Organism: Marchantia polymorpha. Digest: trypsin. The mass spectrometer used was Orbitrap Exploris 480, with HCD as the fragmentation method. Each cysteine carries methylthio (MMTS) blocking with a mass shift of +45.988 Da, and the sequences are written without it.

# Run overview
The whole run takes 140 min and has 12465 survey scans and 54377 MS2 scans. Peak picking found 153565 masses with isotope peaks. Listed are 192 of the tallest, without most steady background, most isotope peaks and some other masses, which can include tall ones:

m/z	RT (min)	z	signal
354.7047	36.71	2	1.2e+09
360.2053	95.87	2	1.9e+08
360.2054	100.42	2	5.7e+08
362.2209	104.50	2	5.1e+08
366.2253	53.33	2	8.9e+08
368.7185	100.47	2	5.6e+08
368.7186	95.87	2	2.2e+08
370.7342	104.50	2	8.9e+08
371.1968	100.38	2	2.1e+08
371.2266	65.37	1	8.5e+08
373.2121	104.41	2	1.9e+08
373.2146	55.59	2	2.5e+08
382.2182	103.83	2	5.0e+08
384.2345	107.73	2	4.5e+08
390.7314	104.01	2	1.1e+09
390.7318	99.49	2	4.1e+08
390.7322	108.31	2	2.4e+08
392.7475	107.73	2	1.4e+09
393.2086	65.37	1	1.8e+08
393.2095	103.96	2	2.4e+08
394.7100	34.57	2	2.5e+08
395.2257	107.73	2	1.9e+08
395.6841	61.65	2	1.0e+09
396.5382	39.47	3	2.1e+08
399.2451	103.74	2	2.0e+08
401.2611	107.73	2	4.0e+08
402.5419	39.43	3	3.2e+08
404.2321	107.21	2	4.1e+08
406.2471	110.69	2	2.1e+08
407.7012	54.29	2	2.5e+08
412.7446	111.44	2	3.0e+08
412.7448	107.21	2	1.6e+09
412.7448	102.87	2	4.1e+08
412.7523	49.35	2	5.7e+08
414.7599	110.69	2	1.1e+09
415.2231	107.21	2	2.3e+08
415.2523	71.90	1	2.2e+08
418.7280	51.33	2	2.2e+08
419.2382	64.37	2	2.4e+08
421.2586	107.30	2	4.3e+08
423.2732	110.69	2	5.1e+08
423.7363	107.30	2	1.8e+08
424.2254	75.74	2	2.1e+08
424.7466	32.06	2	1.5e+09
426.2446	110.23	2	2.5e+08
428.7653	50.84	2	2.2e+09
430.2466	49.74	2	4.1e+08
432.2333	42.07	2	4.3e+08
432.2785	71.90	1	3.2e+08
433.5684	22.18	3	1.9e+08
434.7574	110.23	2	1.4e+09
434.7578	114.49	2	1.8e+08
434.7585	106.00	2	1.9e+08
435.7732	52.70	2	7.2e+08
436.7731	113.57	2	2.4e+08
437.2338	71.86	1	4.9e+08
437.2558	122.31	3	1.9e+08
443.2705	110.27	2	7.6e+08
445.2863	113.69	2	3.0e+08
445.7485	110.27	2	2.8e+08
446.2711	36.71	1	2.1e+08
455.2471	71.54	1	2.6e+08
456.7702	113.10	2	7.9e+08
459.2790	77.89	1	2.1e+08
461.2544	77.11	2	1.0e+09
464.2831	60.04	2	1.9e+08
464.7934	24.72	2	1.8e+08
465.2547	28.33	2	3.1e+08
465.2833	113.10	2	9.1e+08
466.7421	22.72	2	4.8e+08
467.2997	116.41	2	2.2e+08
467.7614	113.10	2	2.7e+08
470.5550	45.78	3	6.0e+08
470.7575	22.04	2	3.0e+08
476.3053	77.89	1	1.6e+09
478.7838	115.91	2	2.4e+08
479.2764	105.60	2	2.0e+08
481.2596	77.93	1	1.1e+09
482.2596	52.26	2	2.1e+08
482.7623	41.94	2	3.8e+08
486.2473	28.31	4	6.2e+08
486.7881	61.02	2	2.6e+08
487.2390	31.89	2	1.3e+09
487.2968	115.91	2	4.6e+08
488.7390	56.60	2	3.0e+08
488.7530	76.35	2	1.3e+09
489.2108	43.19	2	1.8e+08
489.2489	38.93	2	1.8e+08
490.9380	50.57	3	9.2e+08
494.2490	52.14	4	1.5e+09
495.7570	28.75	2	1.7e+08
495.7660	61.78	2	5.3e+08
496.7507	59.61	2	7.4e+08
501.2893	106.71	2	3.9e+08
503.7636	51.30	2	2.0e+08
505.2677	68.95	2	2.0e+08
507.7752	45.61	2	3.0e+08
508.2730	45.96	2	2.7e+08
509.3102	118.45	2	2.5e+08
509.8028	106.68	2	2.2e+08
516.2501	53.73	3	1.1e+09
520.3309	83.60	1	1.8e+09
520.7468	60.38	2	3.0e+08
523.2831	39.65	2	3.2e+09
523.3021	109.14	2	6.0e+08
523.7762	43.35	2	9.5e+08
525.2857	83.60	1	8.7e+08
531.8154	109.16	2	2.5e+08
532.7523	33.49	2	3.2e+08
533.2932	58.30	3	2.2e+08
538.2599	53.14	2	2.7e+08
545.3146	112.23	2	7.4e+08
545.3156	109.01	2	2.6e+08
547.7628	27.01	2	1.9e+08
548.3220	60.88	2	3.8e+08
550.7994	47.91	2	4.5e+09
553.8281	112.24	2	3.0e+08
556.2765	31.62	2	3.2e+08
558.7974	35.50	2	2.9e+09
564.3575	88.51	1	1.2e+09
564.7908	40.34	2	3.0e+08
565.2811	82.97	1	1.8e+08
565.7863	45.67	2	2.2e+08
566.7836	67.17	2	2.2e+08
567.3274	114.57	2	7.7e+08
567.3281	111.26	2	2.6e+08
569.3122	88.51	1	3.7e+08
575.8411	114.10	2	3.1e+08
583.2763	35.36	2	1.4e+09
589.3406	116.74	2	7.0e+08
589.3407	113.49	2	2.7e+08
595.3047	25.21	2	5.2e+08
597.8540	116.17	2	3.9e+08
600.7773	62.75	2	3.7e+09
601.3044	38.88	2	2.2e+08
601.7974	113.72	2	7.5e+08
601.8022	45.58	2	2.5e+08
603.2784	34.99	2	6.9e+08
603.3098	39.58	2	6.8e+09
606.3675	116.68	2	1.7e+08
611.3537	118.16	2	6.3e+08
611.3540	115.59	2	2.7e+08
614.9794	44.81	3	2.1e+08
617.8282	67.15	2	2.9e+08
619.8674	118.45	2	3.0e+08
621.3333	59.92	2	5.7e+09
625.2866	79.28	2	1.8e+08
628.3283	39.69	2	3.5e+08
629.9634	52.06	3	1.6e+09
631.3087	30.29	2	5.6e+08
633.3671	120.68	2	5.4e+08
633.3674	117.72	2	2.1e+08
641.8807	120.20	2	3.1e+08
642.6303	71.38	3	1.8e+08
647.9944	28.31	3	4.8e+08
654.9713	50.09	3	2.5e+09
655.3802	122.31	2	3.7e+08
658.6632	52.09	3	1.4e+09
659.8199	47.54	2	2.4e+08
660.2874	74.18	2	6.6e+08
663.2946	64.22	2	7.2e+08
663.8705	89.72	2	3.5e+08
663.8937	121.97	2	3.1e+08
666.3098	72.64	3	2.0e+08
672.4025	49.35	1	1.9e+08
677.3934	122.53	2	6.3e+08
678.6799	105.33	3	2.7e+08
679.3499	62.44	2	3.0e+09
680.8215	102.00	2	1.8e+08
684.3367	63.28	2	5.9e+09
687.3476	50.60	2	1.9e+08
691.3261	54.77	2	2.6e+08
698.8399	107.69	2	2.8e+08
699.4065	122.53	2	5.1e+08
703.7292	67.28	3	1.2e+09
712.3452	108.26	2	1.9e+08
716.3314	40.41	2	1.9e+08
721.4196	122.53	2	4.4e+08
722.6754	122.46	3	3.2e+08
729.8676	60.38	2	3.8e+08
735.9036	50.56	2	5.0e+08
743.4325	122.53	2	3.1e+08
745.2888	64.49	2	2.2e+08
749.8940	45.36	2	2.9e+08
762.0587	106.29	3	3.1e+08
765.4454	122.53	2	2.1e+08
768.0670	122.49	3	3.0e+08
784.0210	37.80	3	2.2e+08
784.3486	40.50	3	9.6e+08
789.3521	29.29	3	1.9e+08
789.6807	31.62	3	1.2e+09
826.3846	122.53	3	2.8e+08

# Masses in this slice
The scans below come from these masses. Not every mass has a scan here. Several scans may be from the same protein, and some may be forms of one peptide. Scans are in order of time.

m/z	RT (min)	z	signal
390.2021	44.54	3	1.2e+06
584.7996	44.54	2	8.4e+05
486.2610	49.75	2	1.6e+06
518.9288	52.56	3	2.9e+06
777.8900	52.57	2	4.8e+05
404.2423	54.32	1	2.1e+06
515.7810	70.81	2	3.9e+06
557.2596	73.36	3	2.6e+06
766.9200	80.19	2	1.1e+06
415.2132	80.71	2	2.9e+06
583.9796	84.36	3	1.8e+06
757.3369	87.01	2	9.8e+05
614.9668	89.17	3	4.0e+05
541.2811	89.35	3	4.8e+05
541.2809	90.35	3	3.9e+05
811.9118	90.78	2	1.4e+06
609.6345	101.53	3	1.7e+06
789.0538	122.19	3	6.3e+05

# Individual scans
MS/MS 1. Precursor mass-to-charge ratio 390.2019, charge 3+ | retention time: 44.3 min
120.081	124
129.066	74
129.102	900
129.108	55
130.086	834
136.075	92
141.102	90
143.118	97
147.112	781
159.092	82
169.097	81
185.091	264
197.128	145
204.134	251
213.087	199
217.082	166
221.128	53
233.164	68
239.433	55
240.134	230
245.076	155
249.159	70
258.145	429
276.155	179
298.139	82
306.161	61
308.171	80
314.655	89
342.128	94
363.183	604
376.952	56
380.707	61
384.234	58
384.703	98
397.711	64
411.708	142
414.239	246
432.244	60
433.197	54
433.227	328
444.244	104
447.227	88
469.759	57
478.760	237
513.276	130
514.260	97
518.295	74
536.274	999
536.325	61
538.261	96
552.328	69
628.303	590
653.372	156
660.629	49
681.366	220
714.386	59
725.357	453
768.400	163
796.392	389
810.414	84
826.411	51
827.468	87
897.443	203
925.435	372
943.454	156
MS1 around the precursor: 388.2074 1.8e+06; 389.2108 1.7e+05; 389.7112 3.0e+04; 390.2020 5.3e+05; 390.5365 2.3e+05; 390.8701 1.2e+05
Best candidate: PDELRNPAEK - 99%
Source protein: Pyruvate dehydrogenase E1 component subunit alpha (AXG93_1052s1020, A0A176VU04)
Assigned peaks: {"y1-H2O": 129.102, "y1-NH3": 130.086, "PA-CO internal": 141.102, "y1": 147.112, "PA internal": 169.097, "a2": 185.091, "b2": 213.087, "DE-CO internal": 217.082, "DE internal": 245.076, "y2-H2O": 258.145, "y2": 276.155, "PAE internal": 298.139, "b5²⁺": 306.161, "b3": 342.128, "b6²⁺": 363.183, "LRN internal": 384.234, "b7²⁺": 411.708, "y7²⁺": 414.239, "y4": 444.244, "b8²⁺": 447.227, "y8-H2O²⁺": 469.759, "y8²⁺": 478.760, "ELRN internal": 513.276, "DELR internal": 514.260, "y9²⁺": 536.274, "y6": 714.386, "b6": 725.357, "y7": 827.468}

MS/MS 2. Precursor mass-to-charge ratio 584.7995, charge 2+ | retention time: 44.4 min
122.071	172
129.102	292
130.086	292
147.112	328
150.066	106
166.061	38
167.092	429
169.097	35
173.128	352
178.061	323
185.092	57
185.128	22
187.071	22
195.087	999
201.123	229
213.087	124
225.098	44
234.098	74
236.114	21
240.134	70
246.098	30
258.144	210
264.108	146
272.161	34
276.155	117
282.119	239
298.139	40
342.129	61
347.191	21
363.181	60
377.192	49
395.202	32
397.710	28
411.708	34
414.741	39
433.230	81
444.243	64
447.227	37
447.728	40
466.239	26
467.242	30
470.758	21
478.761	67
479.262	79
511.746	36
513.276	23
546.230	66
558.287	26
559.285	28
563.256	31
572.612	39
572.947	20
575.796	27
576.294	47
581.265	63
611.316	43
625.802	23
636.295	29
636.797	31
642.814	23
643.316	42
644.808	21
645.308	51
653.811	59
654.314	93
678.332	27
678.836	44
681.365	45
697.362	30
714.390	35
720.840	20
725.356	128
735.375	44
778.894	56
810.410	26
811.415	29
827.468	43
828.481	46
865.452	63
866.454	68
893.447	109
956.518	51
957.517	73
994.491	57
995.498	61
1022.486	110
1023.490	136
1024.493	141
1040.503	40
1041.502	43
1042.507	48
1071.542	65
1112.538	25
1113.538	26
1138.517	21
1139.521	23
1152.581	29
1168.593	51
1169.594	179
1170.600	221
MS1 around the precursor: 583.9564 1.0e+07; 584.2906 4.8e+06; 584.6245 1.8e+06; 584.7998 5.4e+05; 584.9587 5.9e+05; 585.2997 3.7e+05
Same neutral mass as scan 1, at another charge and at about the same time. Recurring here: that scan's b7²⁺, b8²⁺, y1, y2, y4, y6, y7 and y8²⁺.
Best candidate: PDELRNPAEK - 99%
Source protein: Pyruvate dehydrogenase E1 component subunit alpha (AXG93_1052s1020, A0A176VU04)
Assigned peaks: {"y1-H2O": 129.102, "y1-NH3": 130.086, "y1": 147.112, "a2": 185.092, "b2": 213.087, "y2-H2O": 258.144, "y2": 276.155, "PAE internal": 298.139, "b3": 342.129, "y3": 347.191, "b6²⁺": 363.181, "b7²⁺": 411.708, "y4": 444.243, "b8²⁺": 447.227, "b8²⁺ M+1": 447.728, "y8²⁺": 478.761, "y8²⁺ M+1": 479.262, "b9²⁺": 511.746, "ELRN internal": 513.276, "y5": 558.287, "precursor-H2O²⁺": 575.796, "b5": 611.316, "y6-NH3": 697.362, "y6": 714.390, "b6": 725.356, "y7": 827.468, "a8": 865.452, "a8 M+1": 866.454, "b8": 893.447, "y8": 956.518, "a9": 994.491, "a9 M+1": 995.498, "b9": 1022.486, "b9 M+1": 1023.490, "b9 M+2": 1024.493, "y9": 1071.542, "precursor": 1168.593}

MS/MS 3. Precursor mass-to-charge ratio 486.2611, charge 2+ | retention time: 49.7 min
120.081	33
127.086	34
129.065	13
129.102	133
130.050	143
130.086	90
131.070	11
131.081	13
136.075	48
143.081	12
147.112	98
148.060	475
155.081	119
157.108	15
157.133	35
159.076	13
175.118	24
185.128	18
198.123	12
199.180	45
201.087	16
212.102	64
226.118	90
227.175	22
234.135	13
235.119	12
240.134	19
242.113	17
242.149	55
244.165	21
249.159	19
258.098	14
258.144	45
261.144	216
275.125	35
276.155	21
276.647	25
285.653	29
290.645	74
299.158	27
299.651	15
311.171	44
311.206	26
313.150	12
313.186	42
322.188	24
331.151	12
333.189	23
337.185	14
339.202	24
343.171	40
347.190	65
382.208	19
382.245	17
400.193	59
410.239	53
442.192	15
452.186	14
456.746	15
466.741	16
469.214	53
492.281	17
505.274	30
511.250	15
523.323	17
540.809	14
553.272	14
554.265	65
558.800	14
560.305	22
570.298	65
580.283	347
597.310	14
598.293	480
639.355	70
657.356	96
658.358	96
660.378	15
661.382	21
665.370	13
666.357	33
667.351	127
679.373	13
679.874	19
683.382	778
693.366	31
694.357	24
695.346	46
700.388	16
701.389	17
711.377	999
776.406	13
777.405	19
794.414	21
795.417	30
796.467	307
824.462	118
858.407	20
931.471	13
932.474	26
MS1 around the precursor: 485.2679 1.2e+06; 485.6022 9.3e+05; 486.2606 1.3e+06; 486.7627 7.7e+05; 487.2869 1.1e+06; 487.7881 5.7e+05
Best candidate: RGEGPTLIE - 98%
Source protein: Pyruvate dehydrogenase E1 component subunit alpha (AXG93_1052s1020, A0A176VU04)
Assigned peaks: {"GP-CO internal": 127.086, "y1-H2O": 130.050, "y1": 148.060, "GP internal": 155.081, "LI-CO internal": 199.180, "LI internal": 227.175, "y2": 261.144, "b6-H2O²⁺": 290.645, "b6²⁺": 299.651, "b3": 343.171, "b7-H2O²⁺": 347.190, "b4": 400.193, "a6": 570.298, "b6-H2O": 580.283, "b6": 598.293, "a7": 683.382, "b7-H2O": 693.366, "b7": 711.377, "a8": 796.467, "b8": 824.462}

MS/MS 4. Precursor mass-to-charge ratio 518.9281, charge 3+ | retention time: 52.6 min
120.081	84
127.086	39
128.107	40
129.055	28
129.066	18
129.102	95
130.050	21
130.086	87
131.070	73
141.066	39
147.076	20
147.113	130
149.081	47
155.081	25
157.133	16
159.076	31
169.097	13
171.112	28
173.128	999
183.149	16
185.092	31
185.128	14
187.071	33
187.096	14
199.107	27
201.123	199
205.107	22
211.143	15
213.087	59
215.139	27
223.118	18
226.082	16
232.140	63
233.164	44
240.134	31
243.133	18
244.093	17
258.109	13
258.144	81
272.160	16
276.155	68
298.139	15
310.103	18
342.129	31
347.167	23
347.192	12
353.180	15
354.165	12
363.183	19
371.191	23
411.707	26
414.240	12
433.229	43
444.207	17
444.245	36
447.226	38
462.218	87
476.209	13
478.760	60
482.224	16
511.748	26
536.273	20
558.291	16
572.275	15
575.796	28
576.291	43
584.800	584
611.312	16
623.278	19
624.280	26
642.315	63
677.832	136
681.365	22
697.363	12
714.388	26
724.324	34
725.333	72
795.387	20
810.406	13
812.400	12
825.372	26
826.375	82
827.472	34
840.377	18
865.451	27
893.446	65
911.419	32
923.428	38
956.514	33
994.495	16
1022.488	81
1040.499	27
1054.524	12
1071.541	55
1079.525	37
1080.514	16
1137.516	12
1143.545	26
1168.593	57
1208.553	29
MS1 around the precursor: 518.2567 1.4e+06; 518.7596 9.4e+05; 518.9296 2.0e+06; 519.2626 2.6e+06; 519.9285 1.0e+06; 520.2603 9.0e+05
Compared with scan 2, the neutral mass is about 386.18 Da heavier. The peaks in common include scan 2's y3, y4, y5, y6, y7, y8, y8²⁺ and y9.
Best candidate: SLADPDELRNPAEK - 99%
Source protein: Pyruvate dehydrogenase E1 component subunit alpha (AXG93_1052s1020, A0A176VU04)
Assigned peaks: {"y1-H2O": 129.102, "y1-NH3": 130.086, "y1": 147.113, "LA-CO internal": 157.133, "AD-CO internal": 159.076, "PA internal": 169.097, "a2": 173.128, "DP-CO internal": 185.092, "LA internal": 185.128, "AD internal": 187.071, "b2": 201.123, "DP internal": 213.087, "EL-CO internal": 215.139, "EL internal": 243.133, "y2-H2O": 258.144, "b3": 272.160, "y2": 276.155, "PAE internal": 298.139, "PDE internal": 342.129, "y3": 347.192, "y7²⁺": 414.240, "y4": 444.245, "y8²⁺": 478.760, "y9²⁺": 536.273, "y5": 558.291, "y10-H2O²⁺": 575.796, "y10-NH3²⁺": 576.291, "y10²⁺": 584.800, "PDELR internal": 611.312, "y11²⁺": 642.315, "y12²⁺": 677.832, "y6-NH3": 697.363, "y6": 714.388, "y7": 827.472, "y8": 956.514, "y9-NH3": 1054.524, "y9": 1071.541, "y10": 1168.593}

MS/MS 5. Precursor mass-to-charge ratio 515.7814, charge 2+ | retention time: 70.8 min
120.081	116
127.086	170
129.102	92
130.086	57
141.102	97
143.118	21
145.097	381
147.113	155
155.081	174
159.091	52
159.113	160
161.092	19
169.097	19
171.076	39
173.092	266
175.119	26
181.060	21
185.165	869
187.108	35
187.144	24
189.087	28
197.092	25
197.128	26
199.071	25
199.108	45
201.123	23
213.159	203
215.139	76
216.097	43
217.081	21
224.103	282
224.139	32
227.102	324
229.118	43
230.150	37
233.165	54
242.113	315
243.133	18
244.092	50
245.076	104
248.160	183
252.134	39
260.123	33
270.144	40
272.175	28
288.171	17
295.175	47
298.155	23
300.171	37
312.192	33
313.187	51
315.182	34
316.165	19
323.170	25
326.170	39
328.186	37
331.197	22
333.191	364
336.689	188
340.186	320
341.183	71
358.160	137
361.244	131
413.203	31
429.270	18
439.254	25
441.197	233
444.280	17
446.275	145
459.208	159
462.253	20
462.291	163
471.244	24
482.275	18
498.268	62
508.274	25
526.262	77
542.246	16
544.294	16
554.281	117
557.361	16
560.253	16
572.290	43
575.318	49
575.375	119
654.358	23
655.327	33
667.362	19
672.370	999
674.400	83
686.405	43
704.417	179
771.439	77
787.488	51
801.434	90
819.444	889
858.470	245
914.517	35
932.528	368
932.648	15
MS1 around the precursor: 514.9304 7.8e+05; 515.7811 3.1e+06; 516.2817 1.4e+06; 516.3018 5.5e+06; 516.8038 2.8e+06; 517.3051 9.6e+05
Best candidate: ATSVPEIWK - 99%
Source protein: Pyruvate dehydrogenase E1 component subunit alpha (AXG93_1052s1020, A0A176VU04)
Assigned peaks: {"y1-H2O": 129.102, "y1-NH3": 130.086, "a2": 145.097, "y1": 147.113, "b2-H2O": 155.081, "immonium W": 159.091, "b2": 173.092, "b3-H2O": 242.113, "b3": 260.123, "y2-H2O": 315.182, "y2-NH3": 316.165, "VPE internal": 326.170, "y2": 333.191, "y5²⁺": 336.689, "PEI internal": 340.186, "b4-H2O": 341.183, "SVPE internal": 413.203, "VPEI internal": 439.254, "y3": 446.275, "PEIW internal": 526.262, "y4": 575.318, "y5-H2O": 654.358, "y5": 672.370, "y6": 771.439, "y7": 858.470}
Probable second peptide in the scan: VLDELTLTK/2 at m/z 516.30, with b2 213.159, y2 248.160, b3 328.186, y3 361.244, y4 462.291, y5 575.375, y6 704.417, y7 819.444, y8 932.528

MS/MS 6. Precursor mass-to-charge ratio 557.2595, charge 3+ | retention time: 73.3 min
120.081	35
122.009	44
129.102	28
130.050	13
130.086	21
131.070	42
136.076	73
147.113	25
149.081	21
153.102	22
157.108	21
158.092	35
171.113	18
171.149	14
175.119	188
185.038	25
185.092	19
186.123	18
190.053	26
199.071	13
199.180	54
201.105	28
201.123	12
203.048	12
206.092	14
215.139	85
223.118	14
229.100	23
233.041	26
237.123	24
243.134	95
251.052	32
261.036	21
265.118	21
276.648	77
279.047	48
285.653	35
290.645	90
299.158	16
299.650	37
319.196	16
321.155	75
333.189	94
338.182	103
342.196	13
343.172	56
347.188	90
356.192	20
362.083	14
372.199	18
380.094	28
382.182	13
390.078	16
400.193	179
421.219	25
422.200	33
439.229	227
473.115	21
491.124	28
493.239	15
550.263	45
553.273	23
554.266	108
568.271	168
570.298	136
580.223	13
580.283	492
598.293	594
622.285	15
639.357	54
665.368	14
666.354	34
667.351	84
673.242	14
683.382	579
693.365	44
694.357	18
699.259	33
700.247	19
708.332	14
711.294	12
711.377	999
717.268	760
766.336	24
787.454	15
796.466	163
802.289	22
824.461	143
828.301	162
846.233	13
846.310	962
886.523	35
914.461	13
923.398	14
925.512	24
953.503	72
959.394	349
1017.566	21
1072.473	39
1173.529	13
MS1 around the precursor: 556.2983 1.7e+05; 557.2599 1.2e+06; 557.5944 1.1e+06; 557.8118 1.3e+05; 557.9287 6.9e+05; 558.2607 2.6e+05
Relative to scan 3, this peptide measures about 698.25 Da heavier. Recurring here: scan 3's b3, b4, b6, b6²⁺, b7 and b8. Moved by the same mass: that scan's y1 to 846.310 (y6 here), y2 to 959.394 (y7 here).
Best candidate: RGEGPTLIECETYR - 99%
Source protein: Pyruvate dehydrogenase E1 component subunit alpha (AXG93_1052s1020, A0A176VU04)
Assigned peaks: {"immonium Y": 136.076, "y1-H2O": 157.108, "y1-NH3": 158.092, "y1": 175.119, "TL internal": 215.139, "TY-CO internal": 237.123, "IE internal": 243.134, "EC-CO internal": 251.052, "EC-H2O internal": 261.036, "TY internal": 265.118, "EC internal": 279.047, "b6-H2O²⁺": 290.645, "b6²⁺": 299.650, "y2-NH3": 321.155, "y2": 338.182, "b3": 343.172, "b7-H2O²⁺": 347.188, "b7²⁺": 356.192, "CET-H2O internal": 362.083, "a4": 372.199, "CET internal": 380.094, "b4-H2O": 382.182, "b4": 400.193, "y3-H2O": 421.219, "y3-NH3": 422.200, "y3": 439.229, "y4-H2O": 550.263, "y4": 568.271, "a6": 570.298, "b6-H2O": 580.283, "b6": 598.293, "a7": 683.382, "b7-H2O": 693.365, "b7-NH3": 694.357, "y5-H2O": 699.259, "y5-NH3": 700.247, "b7": 711.377, "y5": 717.268, "a8": 796.466, "b8": 824.461, "y6-H2O": 828.301, "y6": 846.310, "a9": 925.512, "b9": 953.503, "y7": 959.394, "y8": 1072.473, "y9": 1173.529}

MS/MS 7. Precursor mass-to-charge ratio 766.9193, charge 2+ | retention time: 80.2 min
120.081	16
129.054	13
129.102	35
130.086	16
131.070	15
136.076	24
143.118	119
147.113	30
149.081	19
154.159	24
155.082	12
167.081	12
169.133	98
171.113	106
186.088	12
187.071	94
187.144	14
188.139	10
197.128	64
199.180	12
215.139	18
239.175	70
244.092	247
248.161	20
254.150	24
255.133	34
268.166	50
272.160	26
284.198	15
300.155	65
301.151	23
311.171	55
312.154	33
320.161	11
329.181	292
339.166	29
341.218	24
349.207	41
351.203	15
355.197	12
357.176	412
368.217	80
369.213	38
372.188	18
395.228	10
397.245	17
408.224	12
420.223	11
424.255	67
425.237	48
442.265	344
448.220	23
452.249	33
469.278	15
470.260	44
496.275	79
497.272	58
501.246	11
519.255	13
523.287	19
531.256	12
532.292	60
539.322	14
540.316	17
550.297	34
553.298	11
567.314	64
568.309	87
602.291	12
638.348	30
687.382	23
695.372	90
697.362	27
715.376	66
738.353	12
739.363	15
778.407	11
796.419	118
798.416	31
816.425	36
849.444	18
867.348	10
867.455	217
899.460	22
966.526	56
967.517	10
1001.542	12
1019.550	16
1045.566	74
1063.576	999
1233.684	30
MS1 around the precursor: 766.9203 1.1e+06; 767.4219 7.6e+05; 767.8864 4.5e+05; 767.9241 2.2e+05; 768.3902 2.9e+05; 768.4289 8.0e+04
Best candidate: IGEGIPVATGAAFTTK - 99%
Source protein: Pyruvate dehydrogenase E1 component subunit alpha (AXG93_1052s1020, A0A176VU04)
Assigned peaks: {"immonium F": 120.081, "y1-H2O": 129.102, "y1-NH3": 130.086, "a2": 143.118, "y1": 147.113, "PV-CO internal": 169.133, "b2": 171.113, "GE internal": 187.071, "PV internal": 197.128, "GEG internal": 244.092, "y2": 248.161, "GIP internal": 268.166, "a3": 272.160, "b3": 300.155, "ATGA internal": 301.151, "AFT internal": 320.161, "a4": 329.181, "b4-H2O": 339.166, "y3": 349.207, "b4": 357.176, "PVAT internal": 369.213, "a5": 442.265, "b5-H2O": 452.249, "b5": 470.260, "y4": 496.275, "PVATGA internal": 497.272, "y11-H2O²⁺": 523.287, "y11²⁺": 532.292, "b6": 567.314, "y6": 638.348, "y7": 695.372, "y8-H2O": 778.407, "y8": 796.419, "y9-H2O": 849.444, "y9": 867.455, "b11": 966.526, "b12-H2O": 1019.550, "y11-H2O": 1045.566, "y11": 1063.576, "y13": 1233.684}

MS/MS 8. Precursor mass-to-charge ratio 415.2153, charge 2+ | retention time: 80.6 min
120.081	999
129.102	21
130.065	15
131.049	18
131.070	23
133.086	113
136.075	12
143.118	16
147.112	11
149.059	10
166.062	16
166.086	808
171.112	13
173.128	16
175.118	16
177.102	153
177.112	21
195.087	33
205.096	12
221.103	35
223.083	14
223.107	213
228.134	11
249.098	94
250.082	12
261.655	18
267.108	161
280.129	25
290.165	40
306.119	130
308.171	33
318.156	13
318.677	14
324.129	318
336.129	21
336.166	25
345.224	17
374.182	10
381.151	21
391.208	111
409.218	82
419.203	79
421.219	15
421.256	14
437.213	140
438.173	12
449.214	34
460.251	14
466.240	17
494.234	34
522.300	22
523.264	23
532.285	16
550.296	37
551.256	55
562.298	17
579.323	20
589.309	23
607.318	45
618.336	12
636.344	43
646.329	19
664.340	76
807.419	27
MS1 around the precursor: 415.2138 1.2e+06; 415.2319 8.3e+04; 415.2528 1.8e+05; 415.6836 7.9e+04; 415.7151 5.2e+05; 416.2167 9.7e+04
Best candidate: EHGLLGGF - 90%
Source protein: Pyruvate dehydrogenase E1 component subunit alpha (AXG93_1052s1020, A0A176VU04)
Assigned peaks: {"immonium F": 120.081, "GL-CO internal": 143.118, "y1": 166.086, "GL internal": 171.112, "HG internal": 195.087, "y2-H2O": 205.096, "y2": 223.107, "LGG internal": 228.134, "b2-H2O": 249.098, "b2": 267.108, "y3": 280.129, "b3-H2O": 306.119, "HGL internal": 308.171, "b3": 324.129, "a4": 409.218, "b4-H2O": 419.203, "HGLL internal": 421.256, "b4": 437.213, "a5": 522.300, "b5-H2O": 532.285, "b5": 550.296, "a6": 579.323, "b6-H2O": 589.309, "b6": 607.318, "a7": 636.344, "b7-H2O": 646.329, "b7": 664.340}

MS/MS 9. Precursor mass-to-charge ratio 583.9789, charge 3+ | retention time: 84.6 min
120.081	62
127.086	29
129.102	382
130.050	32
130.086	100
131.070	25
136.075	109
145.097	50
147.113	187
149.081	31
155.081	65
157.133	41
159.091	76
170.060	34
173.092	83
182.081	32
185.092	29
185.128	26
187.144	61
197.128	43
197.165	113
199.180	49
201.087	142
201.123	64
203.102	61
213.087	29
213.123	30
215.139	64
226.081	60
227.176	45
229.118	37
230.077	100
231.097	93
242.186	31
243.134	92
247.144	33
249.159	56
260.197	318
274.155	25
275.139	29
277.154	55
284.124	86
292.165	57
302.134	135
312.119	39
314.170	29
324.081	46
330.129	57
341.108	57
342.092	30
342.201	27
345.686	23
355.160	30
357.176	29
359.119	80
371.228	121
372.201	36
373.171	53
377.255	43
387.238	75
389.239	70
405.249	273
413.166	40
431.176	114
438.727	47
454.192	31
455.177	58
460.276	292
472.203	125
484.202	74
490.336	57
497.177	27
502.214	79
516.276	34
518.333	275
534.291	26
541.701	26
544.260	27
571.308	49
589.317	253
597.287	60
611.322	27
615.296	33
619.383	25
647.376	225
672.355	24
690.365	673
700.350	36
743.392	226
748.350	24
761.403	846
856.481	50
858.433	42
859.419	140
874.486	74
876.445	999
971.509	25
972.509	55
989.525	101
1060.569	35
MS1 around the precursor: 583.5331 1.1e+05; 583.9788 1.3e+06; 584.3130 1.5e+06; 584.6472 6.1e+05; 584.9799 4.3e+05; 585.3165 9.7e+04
Best candidate: KYILENDLATEAELK - 99%
Source protein: Pyruvate dehydrogenase E1 component subunit alpha (AXG93_1052s1020, A0A176VU04)
Assigned peaks: {"y1-H2O": 129.102, "y1-NH3": 130.086, "immonium Y": 136.075, "AT-CO internal": 145.097, "y1": 147.113, "AT-H2O internal": 155.081, "LA-CO internal": 157.133, "AT internal": 173.092, "LA internal": 185.128, "IL-CO internal": 199.180, "EA internal": 201.087, "DL-CO internal": 201.123, "TE-CO internal": 203.102, "TE-H2O internal": 213.087, "LE-CO internal": 215.139, "IL internal": 227.176, "DL internal": 229.118, "ND internal": 230.077, "TE internal": 231.097, "y2-H2O": 242.186, "LE internal": 243.134, "YI-CO internal": 249.159, "y2": 260.197, "b2-H2O": 274.155, "b2-NH3": 275.139, "YI internal": 277.154, "ATE-H2O internal": 284.124, "b2": 292.165, "ATE internal": 302.134, "EAE-H2O internal": 312.119, "AEL internal": 314.170, "EAE internal": 330.129, "END-H2O internal": 341.108, "y6²⁺": 345.686, "LEN internal": 357.176, "END internal": 359.119, "y3-H2O": 371.228, "ATEA internal": 373.171, "a3": 377.255, "b3-H2O": 387.238, "y3": 389.239, "b3": 405.249, "TEAE internal": 431.176, "b7²⁺": 438.727, "y4": 460.276, "LEND internal": 472.203, "a4": 490.336, "b4": 518.333, "y5-H2O": 571.308, "y5": 589.317, "a5": 619.383, "b5": 647.376, "y6-H2O": 672.355, "y6": 690.365, "y7-H2O": 743.392, "y7": 761.403, "y8-H2O": 856.481, "b7-H2O": 858.433, "b7-NH3": 859.419, "y8": 874.486, "b7": 876.445, "b8-H2O": 971.509, "b8-NH3": 972.509, "b8": 989.525, "b9": 1060.569}

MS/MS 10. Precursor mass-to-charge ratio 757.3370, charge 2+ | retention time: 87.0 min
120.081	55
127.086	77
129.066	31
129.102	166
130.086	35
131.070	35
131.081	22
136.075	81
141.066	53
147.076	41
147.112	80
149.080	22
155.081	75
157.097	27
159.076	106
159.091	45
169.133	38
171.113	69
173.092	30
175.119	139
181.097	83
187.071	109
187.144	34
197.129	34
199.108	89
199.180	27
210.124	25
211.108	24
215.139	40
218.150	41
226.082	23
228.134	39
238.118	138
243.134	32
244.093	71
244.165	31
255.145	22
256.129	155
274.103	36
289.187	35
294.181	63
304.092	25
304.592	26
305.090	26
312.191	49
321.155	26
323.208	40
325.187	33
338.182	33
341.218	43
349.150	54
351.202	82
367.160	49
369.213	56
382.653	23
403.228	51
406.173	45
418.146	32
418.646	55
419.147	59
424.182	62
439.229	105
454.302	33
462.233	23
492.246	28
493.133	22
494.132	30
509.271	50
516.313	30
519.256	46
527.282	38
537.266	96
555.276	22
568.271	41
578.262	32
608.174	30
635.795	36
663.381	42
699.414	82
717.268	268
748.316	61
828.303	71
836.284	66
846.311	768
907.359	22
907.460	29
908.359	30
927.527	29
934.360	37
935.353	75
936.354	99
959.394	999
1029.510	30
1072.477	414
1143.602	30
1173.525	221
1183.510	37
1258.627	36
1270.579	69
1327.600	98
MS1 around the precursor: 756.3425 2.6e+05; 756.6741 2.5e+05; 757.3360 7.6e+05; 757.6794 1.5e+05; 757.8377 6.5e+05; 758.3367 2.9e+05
Against scan 6, the neutral mass is about 156.10 Da lighter. Recurring here: that scan's y2, y3, y4, y5, y6, y7, y8 and y9. Shifted by that mass: scan 6's b3 to 187.071 (b2 here), b4 to 244.093 (b3 here), b7 to 555.276 (b6 here).
Best candidate: GEGPTLIECETYR - 99%
Source protein: Pyruvate dehydrogenase E1 component subunit alpha (AXG93_1052s1020, A0A176VU04)
Assigned peaks: {"GP-CO internal": 127.086, "immonium Y": 136.075, "GP internal": 155.081, "a2": 159.076, "PT-CO internal": 171.113, "y1": 175.119, "PT-H2O internal": 181.097, "b2": 187.071, "TL-CO internal": 187.144, "TL-H2O internal": 197.129, "PT internal": 199.108, "TL internal": 215.139, "b3-H2O": 226.082, "GPT-H2O internal": 238.118, "IE internal": 243.134, "b3": 244.093, "GPT internal": 256.129, "PTL-H2O internal": 294.181, "PTL internal": 312.191, "y2-NH3": 321.155, "y2": 338.182, "GPTL internal": 369.213, "b5-H2O": 424.182, "y3": 439.229, "a6": 527.282, "b6-H2O": 537.266, "b6": 555.276, "y4": 568.271, "y9-H2O²⁺": 578.262, "y10²⁺": 635.795, "y5": 717.268, "y6-H2O": 828.303, "y6": 846.311, "y7": 959.394, "y8": 1072.477, "y9": 1173.525, "y10": 1270.579, "y11": 1327.600}

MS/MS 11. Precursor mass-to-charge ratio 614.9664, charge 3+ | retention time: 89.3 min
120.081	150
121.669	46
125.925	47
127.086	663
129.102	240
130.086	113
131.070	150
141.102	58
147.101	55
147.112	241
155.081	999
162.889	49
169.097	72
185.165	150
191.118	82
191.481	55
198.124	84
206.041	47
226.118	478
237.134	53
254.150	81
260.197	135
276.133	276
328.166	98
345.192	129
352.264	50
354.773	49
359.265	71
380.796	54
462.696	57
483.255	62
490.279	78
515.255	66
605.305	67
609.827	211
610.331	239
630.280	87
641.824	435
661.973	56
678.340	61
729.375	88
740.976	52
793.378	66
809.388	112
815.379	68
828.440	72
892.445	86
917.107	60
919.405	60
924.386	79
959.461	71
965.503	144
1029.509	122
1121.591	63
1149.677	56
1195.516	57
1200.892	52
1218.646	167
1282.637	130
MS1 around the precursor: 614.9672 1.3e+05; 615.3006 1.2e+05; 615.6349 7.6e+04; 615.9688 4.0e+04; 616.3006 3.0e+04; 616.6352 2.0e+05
Best candidate: GPAFGMPGVHVDGM[+15.9949]DVLK - 99%
Source protein: Pyruvate dehydrogenase E1 component subunit alpha (AXG93_1052s1020, A0A176VU04)
Assigned peaks: {"immonium F": 120.081, "a2": 127.086, "y1-H2O": 129.102, "y1-NH3": 130.086, "PA-CO internal": 141.102, "y1": 147.112, "b2": 155.081, "PA internal": 169.097, "a3": 198.124, "b3": 226.118, "VH internal": 237.134, "PGV internal": 254.150, "y2": 260.197, "AFG internal": 276.133, "y3": 359.265, "y9-CH4SO²⁺": 483.255, "PGVHV internal": 490.279, "y9²⁺": 515.255, "PGVHVD internal": 605.305, "y12-CH4SO²⁺": 609.827, "y12-CH4SO²⁺ M+1": 610.331, "y12²⁺": 641.824, "y6": 678.340, "y7-CH4SO": 729.375, "y7": 793.378, "y15²⁺": 809.388, "y8-CH4SO": 828.440, "y8": 892.445, "y9-CH4SO": 965.503, "y9": 1029.509, "y11-CH4SO": 1121.591, "y12-CH4SO": 1218.646, "y12": 1282.637}

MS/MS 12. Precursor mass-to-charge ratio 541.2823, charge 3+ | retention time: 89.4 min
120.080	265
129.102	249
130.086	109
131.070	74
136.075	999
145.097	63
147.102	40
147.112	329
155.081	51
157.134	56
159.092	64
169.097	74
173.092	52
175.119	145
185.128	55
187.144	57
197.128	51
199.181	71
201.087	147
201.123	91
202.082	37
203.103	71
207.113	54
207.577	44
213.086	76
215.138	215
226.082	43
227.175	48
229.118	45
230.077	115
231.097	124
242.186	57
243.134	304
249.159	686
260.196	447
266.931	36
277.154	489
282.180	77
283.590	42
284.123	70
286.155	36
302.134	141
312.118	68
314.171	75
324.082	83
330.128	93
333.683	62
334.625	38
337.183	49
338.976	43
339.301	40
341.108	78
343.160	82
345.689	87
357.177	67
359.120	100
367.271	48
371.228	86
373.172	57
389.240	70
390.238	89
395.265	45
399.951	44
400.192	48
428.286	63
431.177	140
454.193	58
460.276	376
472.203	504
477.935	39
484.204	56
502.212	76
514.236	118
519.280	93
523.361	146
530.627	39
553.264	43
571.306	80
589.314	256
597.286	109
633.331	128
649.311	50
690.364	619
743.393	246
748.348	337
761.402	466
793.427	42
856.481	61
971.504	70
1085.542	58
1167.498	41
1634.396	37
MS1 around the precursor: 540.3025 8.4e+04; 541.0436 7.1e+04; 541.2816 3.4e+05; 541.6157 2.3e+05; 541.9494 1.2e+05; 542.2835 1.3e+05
Relative to scan 9, the neutral mass is about 128.09 Da lighter. Shared peaks include that scan's y1, y2, y3, y4, y5, y6, y6²⁺ and y7. Shifted by that mass: that scan's b3 to 277.154 (b2 here), b4 to 390.238 (b3 here), b5 to 519.280 (b4 here), b7 to 748.348 (b6 here).
Best candidate: YILENDLATEAELK - 99%
Source protein: Pyruvate dehydrogenase E1 component subunit alpha (AXG93_1052s1020, A0A176VU04)
Assigned peaks: {"y1-H2O": 129.102, "y1-NH3": 130.086, "immonium Y": 136.075, "AT-CO internal": 145.097, "y1": 147.112, "AT-H2O internal": 155.081, "LA-CO internal": 157.134, "AT internal": 173.092, "LA internal": 185.128, "IL-CO internal": 199.181, "EA internal": 201.087, "DL-CO internal": 201.123, "ND-CO internal": 202.082, "TE-CO internal": 203.103, "TE-H2O internal": 213.086, "LE-CO internal": 215.138, "IL internal": 227.175, "DL internal": 229.118, "ND internal": 230.077, "TE internal": 231.097, "y2-H2O": 242.186, "LE internal": 243.134, "a2": 249.159, "y2": 260.196, "b2": 277.154, "ATE-H2O internal": 284.123, "y5-H2O²⁺": 286.155, "ATE internal": 302.134, "EAE-H2O internal": 312.118, "AEL internal": 314.171, "EAE internal": 330.128, "END-H2O internal": 341.108, "NDL internal": 343.160, "y6²⁺": 345.689, "LEN internal": 357.177, "END internal": 359.120, "y3-H2O": 371.228, "ATEA internal": 373.172, "y3": 389.240, "b3": 390.238, "TEAE internal": 431.177, "y4": 460.276, "LEND internal": 472.203, "b4": 519.280, "y5-H2O": 571.306, "y5": 589.314, "y6": 690.364, "y7-H2O": 743.393, "b6": 748.348, "y7": 761.402, "y8-H2O": 856.481, "y9-H2O": 971.504, "y10-H2O": 1085.542}

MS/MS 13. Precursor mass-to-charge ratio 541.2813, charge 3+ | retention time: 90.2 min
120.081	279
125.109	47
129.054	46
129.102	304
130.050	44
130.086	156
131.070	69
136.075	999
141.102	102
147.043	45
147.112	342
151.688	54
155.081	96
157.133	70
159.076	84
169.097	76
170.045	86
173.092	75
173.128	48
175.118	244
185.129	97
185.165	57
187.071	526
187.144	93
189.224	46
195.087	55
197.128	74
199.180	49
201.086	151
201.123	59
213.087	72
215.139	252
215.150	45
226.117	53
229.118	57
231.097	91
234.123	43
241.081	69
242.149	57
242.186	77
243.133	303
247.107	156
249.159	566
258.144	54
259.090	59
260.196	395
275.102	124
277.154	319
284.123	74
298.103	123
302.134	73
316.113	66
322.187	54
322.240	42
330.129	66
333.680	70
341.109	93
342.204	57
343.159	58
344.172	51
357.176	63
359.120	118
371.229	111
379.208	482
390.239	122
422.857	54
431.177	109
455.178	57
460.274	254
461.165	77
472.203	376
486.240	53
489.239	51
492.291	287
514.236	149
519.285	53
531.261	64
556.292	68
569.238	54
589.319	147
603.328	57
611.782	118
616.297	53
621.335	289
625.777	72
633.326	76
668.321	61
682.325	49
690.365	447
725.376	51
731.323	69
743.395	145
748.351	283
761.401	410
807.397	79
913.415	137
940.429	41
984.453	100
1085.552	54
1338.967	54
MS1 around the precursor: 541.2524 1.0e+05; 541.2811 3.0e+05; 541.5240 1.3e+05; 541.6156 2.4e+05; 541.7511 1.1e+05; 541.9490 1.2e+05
The same precursor as scan 12. Shared peaks include scan 12's b4, b6, y1, y2, y4, y5, y6 and y7.
Best candidate: YILENDLATEAELK - 99%
Source protein: Pyruvate dehydrogenase E1 component subunit alpha (AXG93_1052s1020, A0A176VU04)
Assigned peaks: {"y1-H2O": 129.102, "y1-NH3": 130.086, "immonium Y": 136.075, "y1": 147.112, "y2-H2O": 242.186, "a2": 249.159, "y2": 260.196, "b2": 277.154, "ATE-H2O internal": 284.123, "ATE internal": 302.134, "EAE internal": 330.129, "END-H2O internal": 341.109, "NDL internal": 343.159, "LEN internal": 357.176, "END internal": 359.120, "y3-H2O": 371.229, "b3": 390.239, "TEAE internal": 431.177, "y4": 460.274, "LEND internal": 472.203, "b4": 519.285, "y5": 589.319, "b5-NH3": 616.297, "b5": 633.326, "y6": 690.365, "b6-NH3": 731.323, "y7-H2O": 743.395, "b6": 748.351, "y7": 761.401, "y10-H2O": 1085.552}

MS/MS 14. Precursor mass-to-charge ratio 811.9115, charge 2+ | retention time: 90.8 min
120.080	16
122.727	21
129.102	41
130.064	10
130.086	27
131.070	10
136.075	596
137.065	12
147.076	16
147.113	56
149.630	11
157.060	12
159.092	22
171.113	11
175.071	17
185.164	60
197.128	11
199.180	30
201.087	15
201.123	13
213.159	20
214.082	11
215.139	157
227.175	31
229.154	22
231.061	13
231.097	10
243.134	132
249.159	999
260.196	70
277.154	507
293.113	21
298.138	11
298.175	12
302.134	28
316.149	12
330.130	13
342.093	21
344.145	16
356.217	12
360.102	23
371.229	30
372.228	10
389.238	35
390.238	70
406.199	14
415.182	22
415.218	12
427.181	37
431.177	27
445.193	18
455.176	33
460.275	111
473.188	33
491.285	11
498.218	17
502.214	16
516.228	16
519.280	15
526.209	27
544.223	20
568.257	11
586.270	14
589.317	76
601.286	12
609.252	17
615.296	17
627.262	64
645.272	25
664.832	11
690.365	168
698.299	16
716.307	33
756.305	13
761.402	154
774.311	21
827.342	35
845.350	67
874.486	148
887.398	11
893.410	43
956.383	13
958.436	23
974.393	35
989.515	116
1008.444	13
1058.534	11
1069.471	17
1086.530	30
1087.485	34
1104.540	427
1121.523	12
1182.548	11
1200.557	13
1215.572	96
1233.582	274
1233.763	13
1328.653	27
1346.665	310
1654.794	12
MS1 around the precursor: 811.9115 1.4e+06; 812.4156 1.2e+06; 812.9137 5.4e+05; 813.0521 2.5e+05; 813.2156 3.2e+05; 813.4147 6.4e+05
Compared with scan 12, the neutral mass is about 0.98 Da heavier. Shared peaks include that scan's b4, y1, y2, y3, y4, y5, y6 and y7.
Best candidate: YILEN[+0.9840]DLATEAELK - 99%
Source protein: Pyruvate dehydrogenase E1 component subunit alpha (AXG93_1052s1020, A0A176VU04)
Assigned peaks: {"y1-H2O": 129.102, "y1-NH3": 130.086, "immonium Y": 136.075, "y1": 147.113, "IL-CO internal": 199.180, "EA internal": 201.087, "LE-CO internal": 215.139, "IL internal": 227.175, "N[+0.9840]D internal": 231.061, "TE internal": 231.097, "LE internal": 243.134, "a2": 249.159, "y2": 260.196, "b2": 277.154, "ATE internal": 302.134, "EAE internal": 330.130, "EN[+0.9840]D-H2O internal": 342.093, "N[+0.9840]DL internal": 344.145, "ILE internal": 356.217, "EN[+0.9840]D internal": 360.102, "y3-H2O": 371.229, "b3-H2O": 372.228, "y3": 389.238, "b3": 390.238, "N[+0.9840]DLA internal": 415.182, "LATE internal": 415.218, "TEAE internal": 431.177, "y4": 460.275, "LEN[+0.9840]D internal": 473.188, "a4": 491.285, "b4": 519.280, "y5": 589.317, "y12-H2O²⁺": 664.832, "y6": 690.365, "y7": 761.402, "y8": 874.486, "y9": 989.515, "y10-H2O": 1086.530, "y10": 1104.540, "y11-H2O": 1215.572, "y11": 1233.582, "y12-H2O": 1328.653, "y12": 1346.665}

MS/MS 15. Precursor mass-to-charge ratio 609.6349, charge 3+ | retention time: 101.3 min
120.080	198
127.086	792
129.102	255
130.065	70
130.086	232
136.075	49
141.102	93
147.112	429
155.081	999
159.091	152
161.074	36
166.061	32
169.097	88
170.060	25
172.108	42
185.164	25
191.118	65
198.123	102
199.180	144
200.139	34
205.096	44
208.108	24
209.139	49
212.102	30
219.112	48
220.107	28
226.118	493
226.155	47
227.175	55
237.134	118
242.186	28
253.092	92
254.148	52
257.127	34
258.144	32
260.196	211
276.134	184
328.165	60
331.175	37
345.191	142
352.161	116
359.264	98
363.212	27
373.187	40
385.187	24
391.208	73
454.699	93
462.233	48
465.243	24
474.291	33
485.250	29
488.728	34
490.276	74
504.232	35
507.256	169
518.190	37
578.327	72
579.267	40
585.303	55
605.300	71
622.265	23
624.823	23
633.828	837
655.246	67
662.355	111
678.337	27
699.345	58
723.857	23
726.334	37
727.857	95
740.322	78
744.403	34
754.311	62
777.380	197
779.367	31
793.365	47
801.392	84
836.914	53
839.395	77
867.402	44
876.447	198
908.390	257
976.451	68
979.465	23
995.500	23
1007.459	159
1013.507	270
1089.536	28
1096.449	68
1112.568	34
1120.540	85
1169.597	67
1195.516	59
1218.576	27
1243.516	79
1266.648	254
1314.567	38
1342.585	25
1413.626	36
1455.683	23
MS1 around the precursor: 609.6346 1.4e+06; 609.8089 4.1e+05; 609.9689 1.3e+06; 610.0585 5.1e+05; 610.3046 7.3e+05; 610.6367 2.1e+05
Compared with scan 11, this peptide measures about 15.99 Da lighter. The peaks in common include scan 11's b2, b3, y1, y2 and y3. Moved by the same mass, divided by the ion's charge: scan 11's y6 to 662.355, y7 to 777.380, y8 to 876.447, y9 to 1013.507, y9²⁺ to 507.256.
Best candidate: GPAFGMPGVHVDGMDVLK - 99%
Source protein: Pyruvate dehydrogenase E1 component subunit alpha (AXG93_1052s1020, A0A176VU04)
Assigned peaks: {"immonium F": 120.080, "a2": 127.086, "y1-H2O": 129.102, "y1-NH3": 130.086, "PA-CO internal": 141.102, "y1": 147.112, "b2": 155.081, "PA internal": 169.097, "AF-CO internal": 191.118, "a3": 198.123, "FG internal": 205.096, "b3-H2O": 208.108, "VH-CO internal": 209.139, "AF internal": 219.112, "b3": 226.118, "VH internal": 237.134, "y2-H2O": 242.186, "PGV internal": 254.148, "y2": 260.196, "AFG internal": 276.134, "a4": 345.191, "HVD internal": 352.161, "y3": 359.264, "b4": 373.187, "MPGV internal": 385.187, "PGVH internal": 391.208, "y4": 474.291, "PGVHV internal": 490.276, "y9²⁺": 507.256, "y11²⁺": 585.303, "PGVHVD internal": 605.300, "y12-H2O²⁺": 624.823, "y12²⁺": 633.828, "y6": 662.355, "y13²⁺": 699.345, "y14²⁺": 727.857, "y7": 777.380, "y15²⁺": 801.392, "y16²⁺": 836.914, "y8": 876.447, "y9-H2O": 995.500, "y9": 1013.507, "y10": 1112.568, "y11": 1169.597, "y12": 1266.648}
Probable second peptide in the scan: LIVHDPSTQNLELHVYDWEK/4 at m/z 609.81, with b2 227.175, y3 462.233, b5 578.327, y5 740.322, y6 839.395, y7 976.451, y8 1089.536, y9 1218.576

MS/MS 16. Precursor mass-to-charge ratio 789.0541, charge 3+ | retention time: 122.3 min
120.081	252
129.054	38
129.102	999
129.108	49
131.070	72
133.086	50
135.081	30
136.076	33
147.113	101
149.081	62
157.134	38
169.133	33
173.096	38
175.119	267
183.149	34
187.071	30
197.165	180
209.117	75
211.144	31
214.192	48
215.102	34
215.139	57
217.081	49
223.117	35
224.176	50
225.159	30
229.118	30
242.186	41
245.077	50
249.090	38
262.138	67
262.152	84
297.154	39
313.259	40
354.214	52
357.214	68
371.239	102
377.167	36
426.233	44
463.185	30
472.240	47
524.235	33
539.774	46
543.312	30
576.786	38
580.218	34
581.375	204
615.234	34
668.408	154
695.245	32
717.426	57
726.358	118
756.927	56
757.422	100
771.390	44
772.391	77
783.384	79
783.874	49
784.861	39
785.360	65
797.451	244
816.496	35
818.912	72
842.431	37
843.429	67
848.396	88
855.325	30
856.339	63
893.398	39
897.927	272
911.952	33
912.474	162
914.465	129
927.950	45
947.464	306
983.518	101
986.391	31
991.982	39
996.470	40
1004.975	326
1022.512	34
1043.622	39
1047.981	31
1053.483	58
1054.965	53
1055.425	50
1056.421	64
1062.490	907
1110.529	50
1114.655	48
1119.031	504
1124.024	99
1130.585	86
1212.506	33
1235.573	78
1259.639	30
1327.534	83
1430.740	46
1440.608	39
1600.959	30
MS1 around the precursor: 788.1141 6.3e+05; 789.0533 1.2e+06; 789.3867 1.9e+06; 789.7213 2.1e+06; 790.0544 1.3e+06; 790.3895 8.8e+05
Best candidate: KIDDVVEDAVEFADESPLPVR and a sodium ion in place of a proton (+21.982 Da), position not fixed by the fragments - 90%
Source protein: Pyruvate dehydrogenase E1 component subunit alpha (AXG93_1052s1020, A0A176VU04)
Assigned peaks: {"immonium F": 120.081, "y1": 175.119, "PL-CO internal": 183.149, "DA internal": 187.071, "PL internal": 211.144, "a2": 214.192, "DV internal": 215.102, "ES internal": 217.081, "b2-H2O": 224.176, "b2-NH3": 225.159, "ID internal": 229.118, "b2": 242.186, "ED internal": 245.077, "y3-NH3": 354.214, "b3": 357.214, "y3": 371.239, "FADE internal": 463.185, "b4": 472.240, "y5": 581.375, "y6": 668.408, "y13²⁺": 726.358, "precursor-NH3³⁺": 783.384, "y14²⁺": 783.874, "b14²⁺": 784.861, "b14²⁺ M+1": 785.360, "y7": 797.451, "y15²⁺": 848.396, "y16²⁺": 897.927, "y8": 912.474, "y17²⁺": 947.464, "y9": 983.518, "y18-NH3²⁺": 996.470, "y18²⁺": 1004.975, "y19-H2O²⁺": 1053.483, "y19²⁺": 1062.490, "y20-NH3²⁺": 1110.529, "y20²⁺": 1119.031, "y10": 1130.585, "b11": 1235.573}

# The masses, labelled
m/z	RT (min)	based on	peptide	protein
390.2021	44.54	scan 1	PDELRNPAEK	Pyruvate dehydrogenase E1 component subunit alpha (A0A176VU04)
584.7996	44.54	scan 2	PDELRNPAEK	Pyruvate dehydrogenase E1 component subunit alpha (A0A176VU04)
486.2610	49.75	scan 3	RGEGPTLIE	Pyruvate dehydrogenase E1 component subunit alpha (A0A176VU04)
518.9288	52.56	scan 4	SLADPDELRNPAEK	Pyruvate dehydrogenase E1 component subunit alpha (A0A176VU04)
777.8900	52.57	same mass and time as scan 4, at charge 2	SLADPDELRNPAEK	Pyruvate dehydrogenase E1 component subunit alpha (A0A176VU04)
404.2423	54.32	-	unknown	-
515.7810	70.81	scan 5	ATSVPEIWK	Pyruvate dehydrogenase E1 component subunit alpha (A0A176VU04)
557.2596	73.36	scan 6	RGEGPTLIECETYR	Pyruvate dehydrogenase E1 component subunit alpha (A0A176VU04)
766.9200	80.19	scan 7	IGEGIPVATGAAFTTK	Pyruvate dehydrogenase E1 component subunit alpha (A0A176VU04)
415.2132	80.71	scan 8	EHGLLGGF	Pyruvate dehydrogenase E1 component subunit alpha (A0A176VU04)
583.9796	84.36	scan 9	KYILENDLATEAELK	Pyruvate dehydrogenase E1 component subunit alpha (A0A176VU04)
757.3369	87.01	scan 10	GEGPTLIECETYR	Pyruvate dehydrogenase E1 component subunit alpha (A0A176VU04)
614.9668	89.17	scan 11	GPAFGMPGVHVDGM[+15.9949]DVLK	Pyruvate dehydrogenase E1 component subunit alpha (A0A176VU04)
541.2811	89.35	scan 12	YILENDLATEAELK	Pyruvate dehydrogenase E1 component subunit alpha (A0A176VU04)
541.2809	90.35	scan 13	YILENDLATEAELK	Pyruvate dehydrogenase E1 component subunit alpha (A0A176VU04)
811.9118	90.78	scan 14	YILEN[+0.9840]DLATEAELK	Pyruvate dehydrogenase E1 component subunit alpha (A0A176VU04)
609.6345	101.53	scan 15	GPAFGMPGVHVDGMDVLK	Pyruvate dehydrogenase E1 component subunit alpha (A0A176VU04)
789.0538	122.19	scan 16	KIDDVVEDAVEFADESPLPVR with a sodium ion in place of a proton (+21.982 Da); the site is not settled	Pyruvate dehydrogenase E1 component subunit alpha (A0A176VU04)

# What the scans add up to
- Scans 1, 2, 3, 4, 5, 6, 7, 8, 9, 10, 11, 12, 13, 14, 15 and 16: 12 peptides of Pyruvate dehydrogenase E1 component subunit alpha (AXG93_1052s1020, A0A176VU04). These scans cover residues 188-195, 198-213, 274-282, 284-301, 315-328, 333-346, 360-374 and 379-399 of its 435 residues.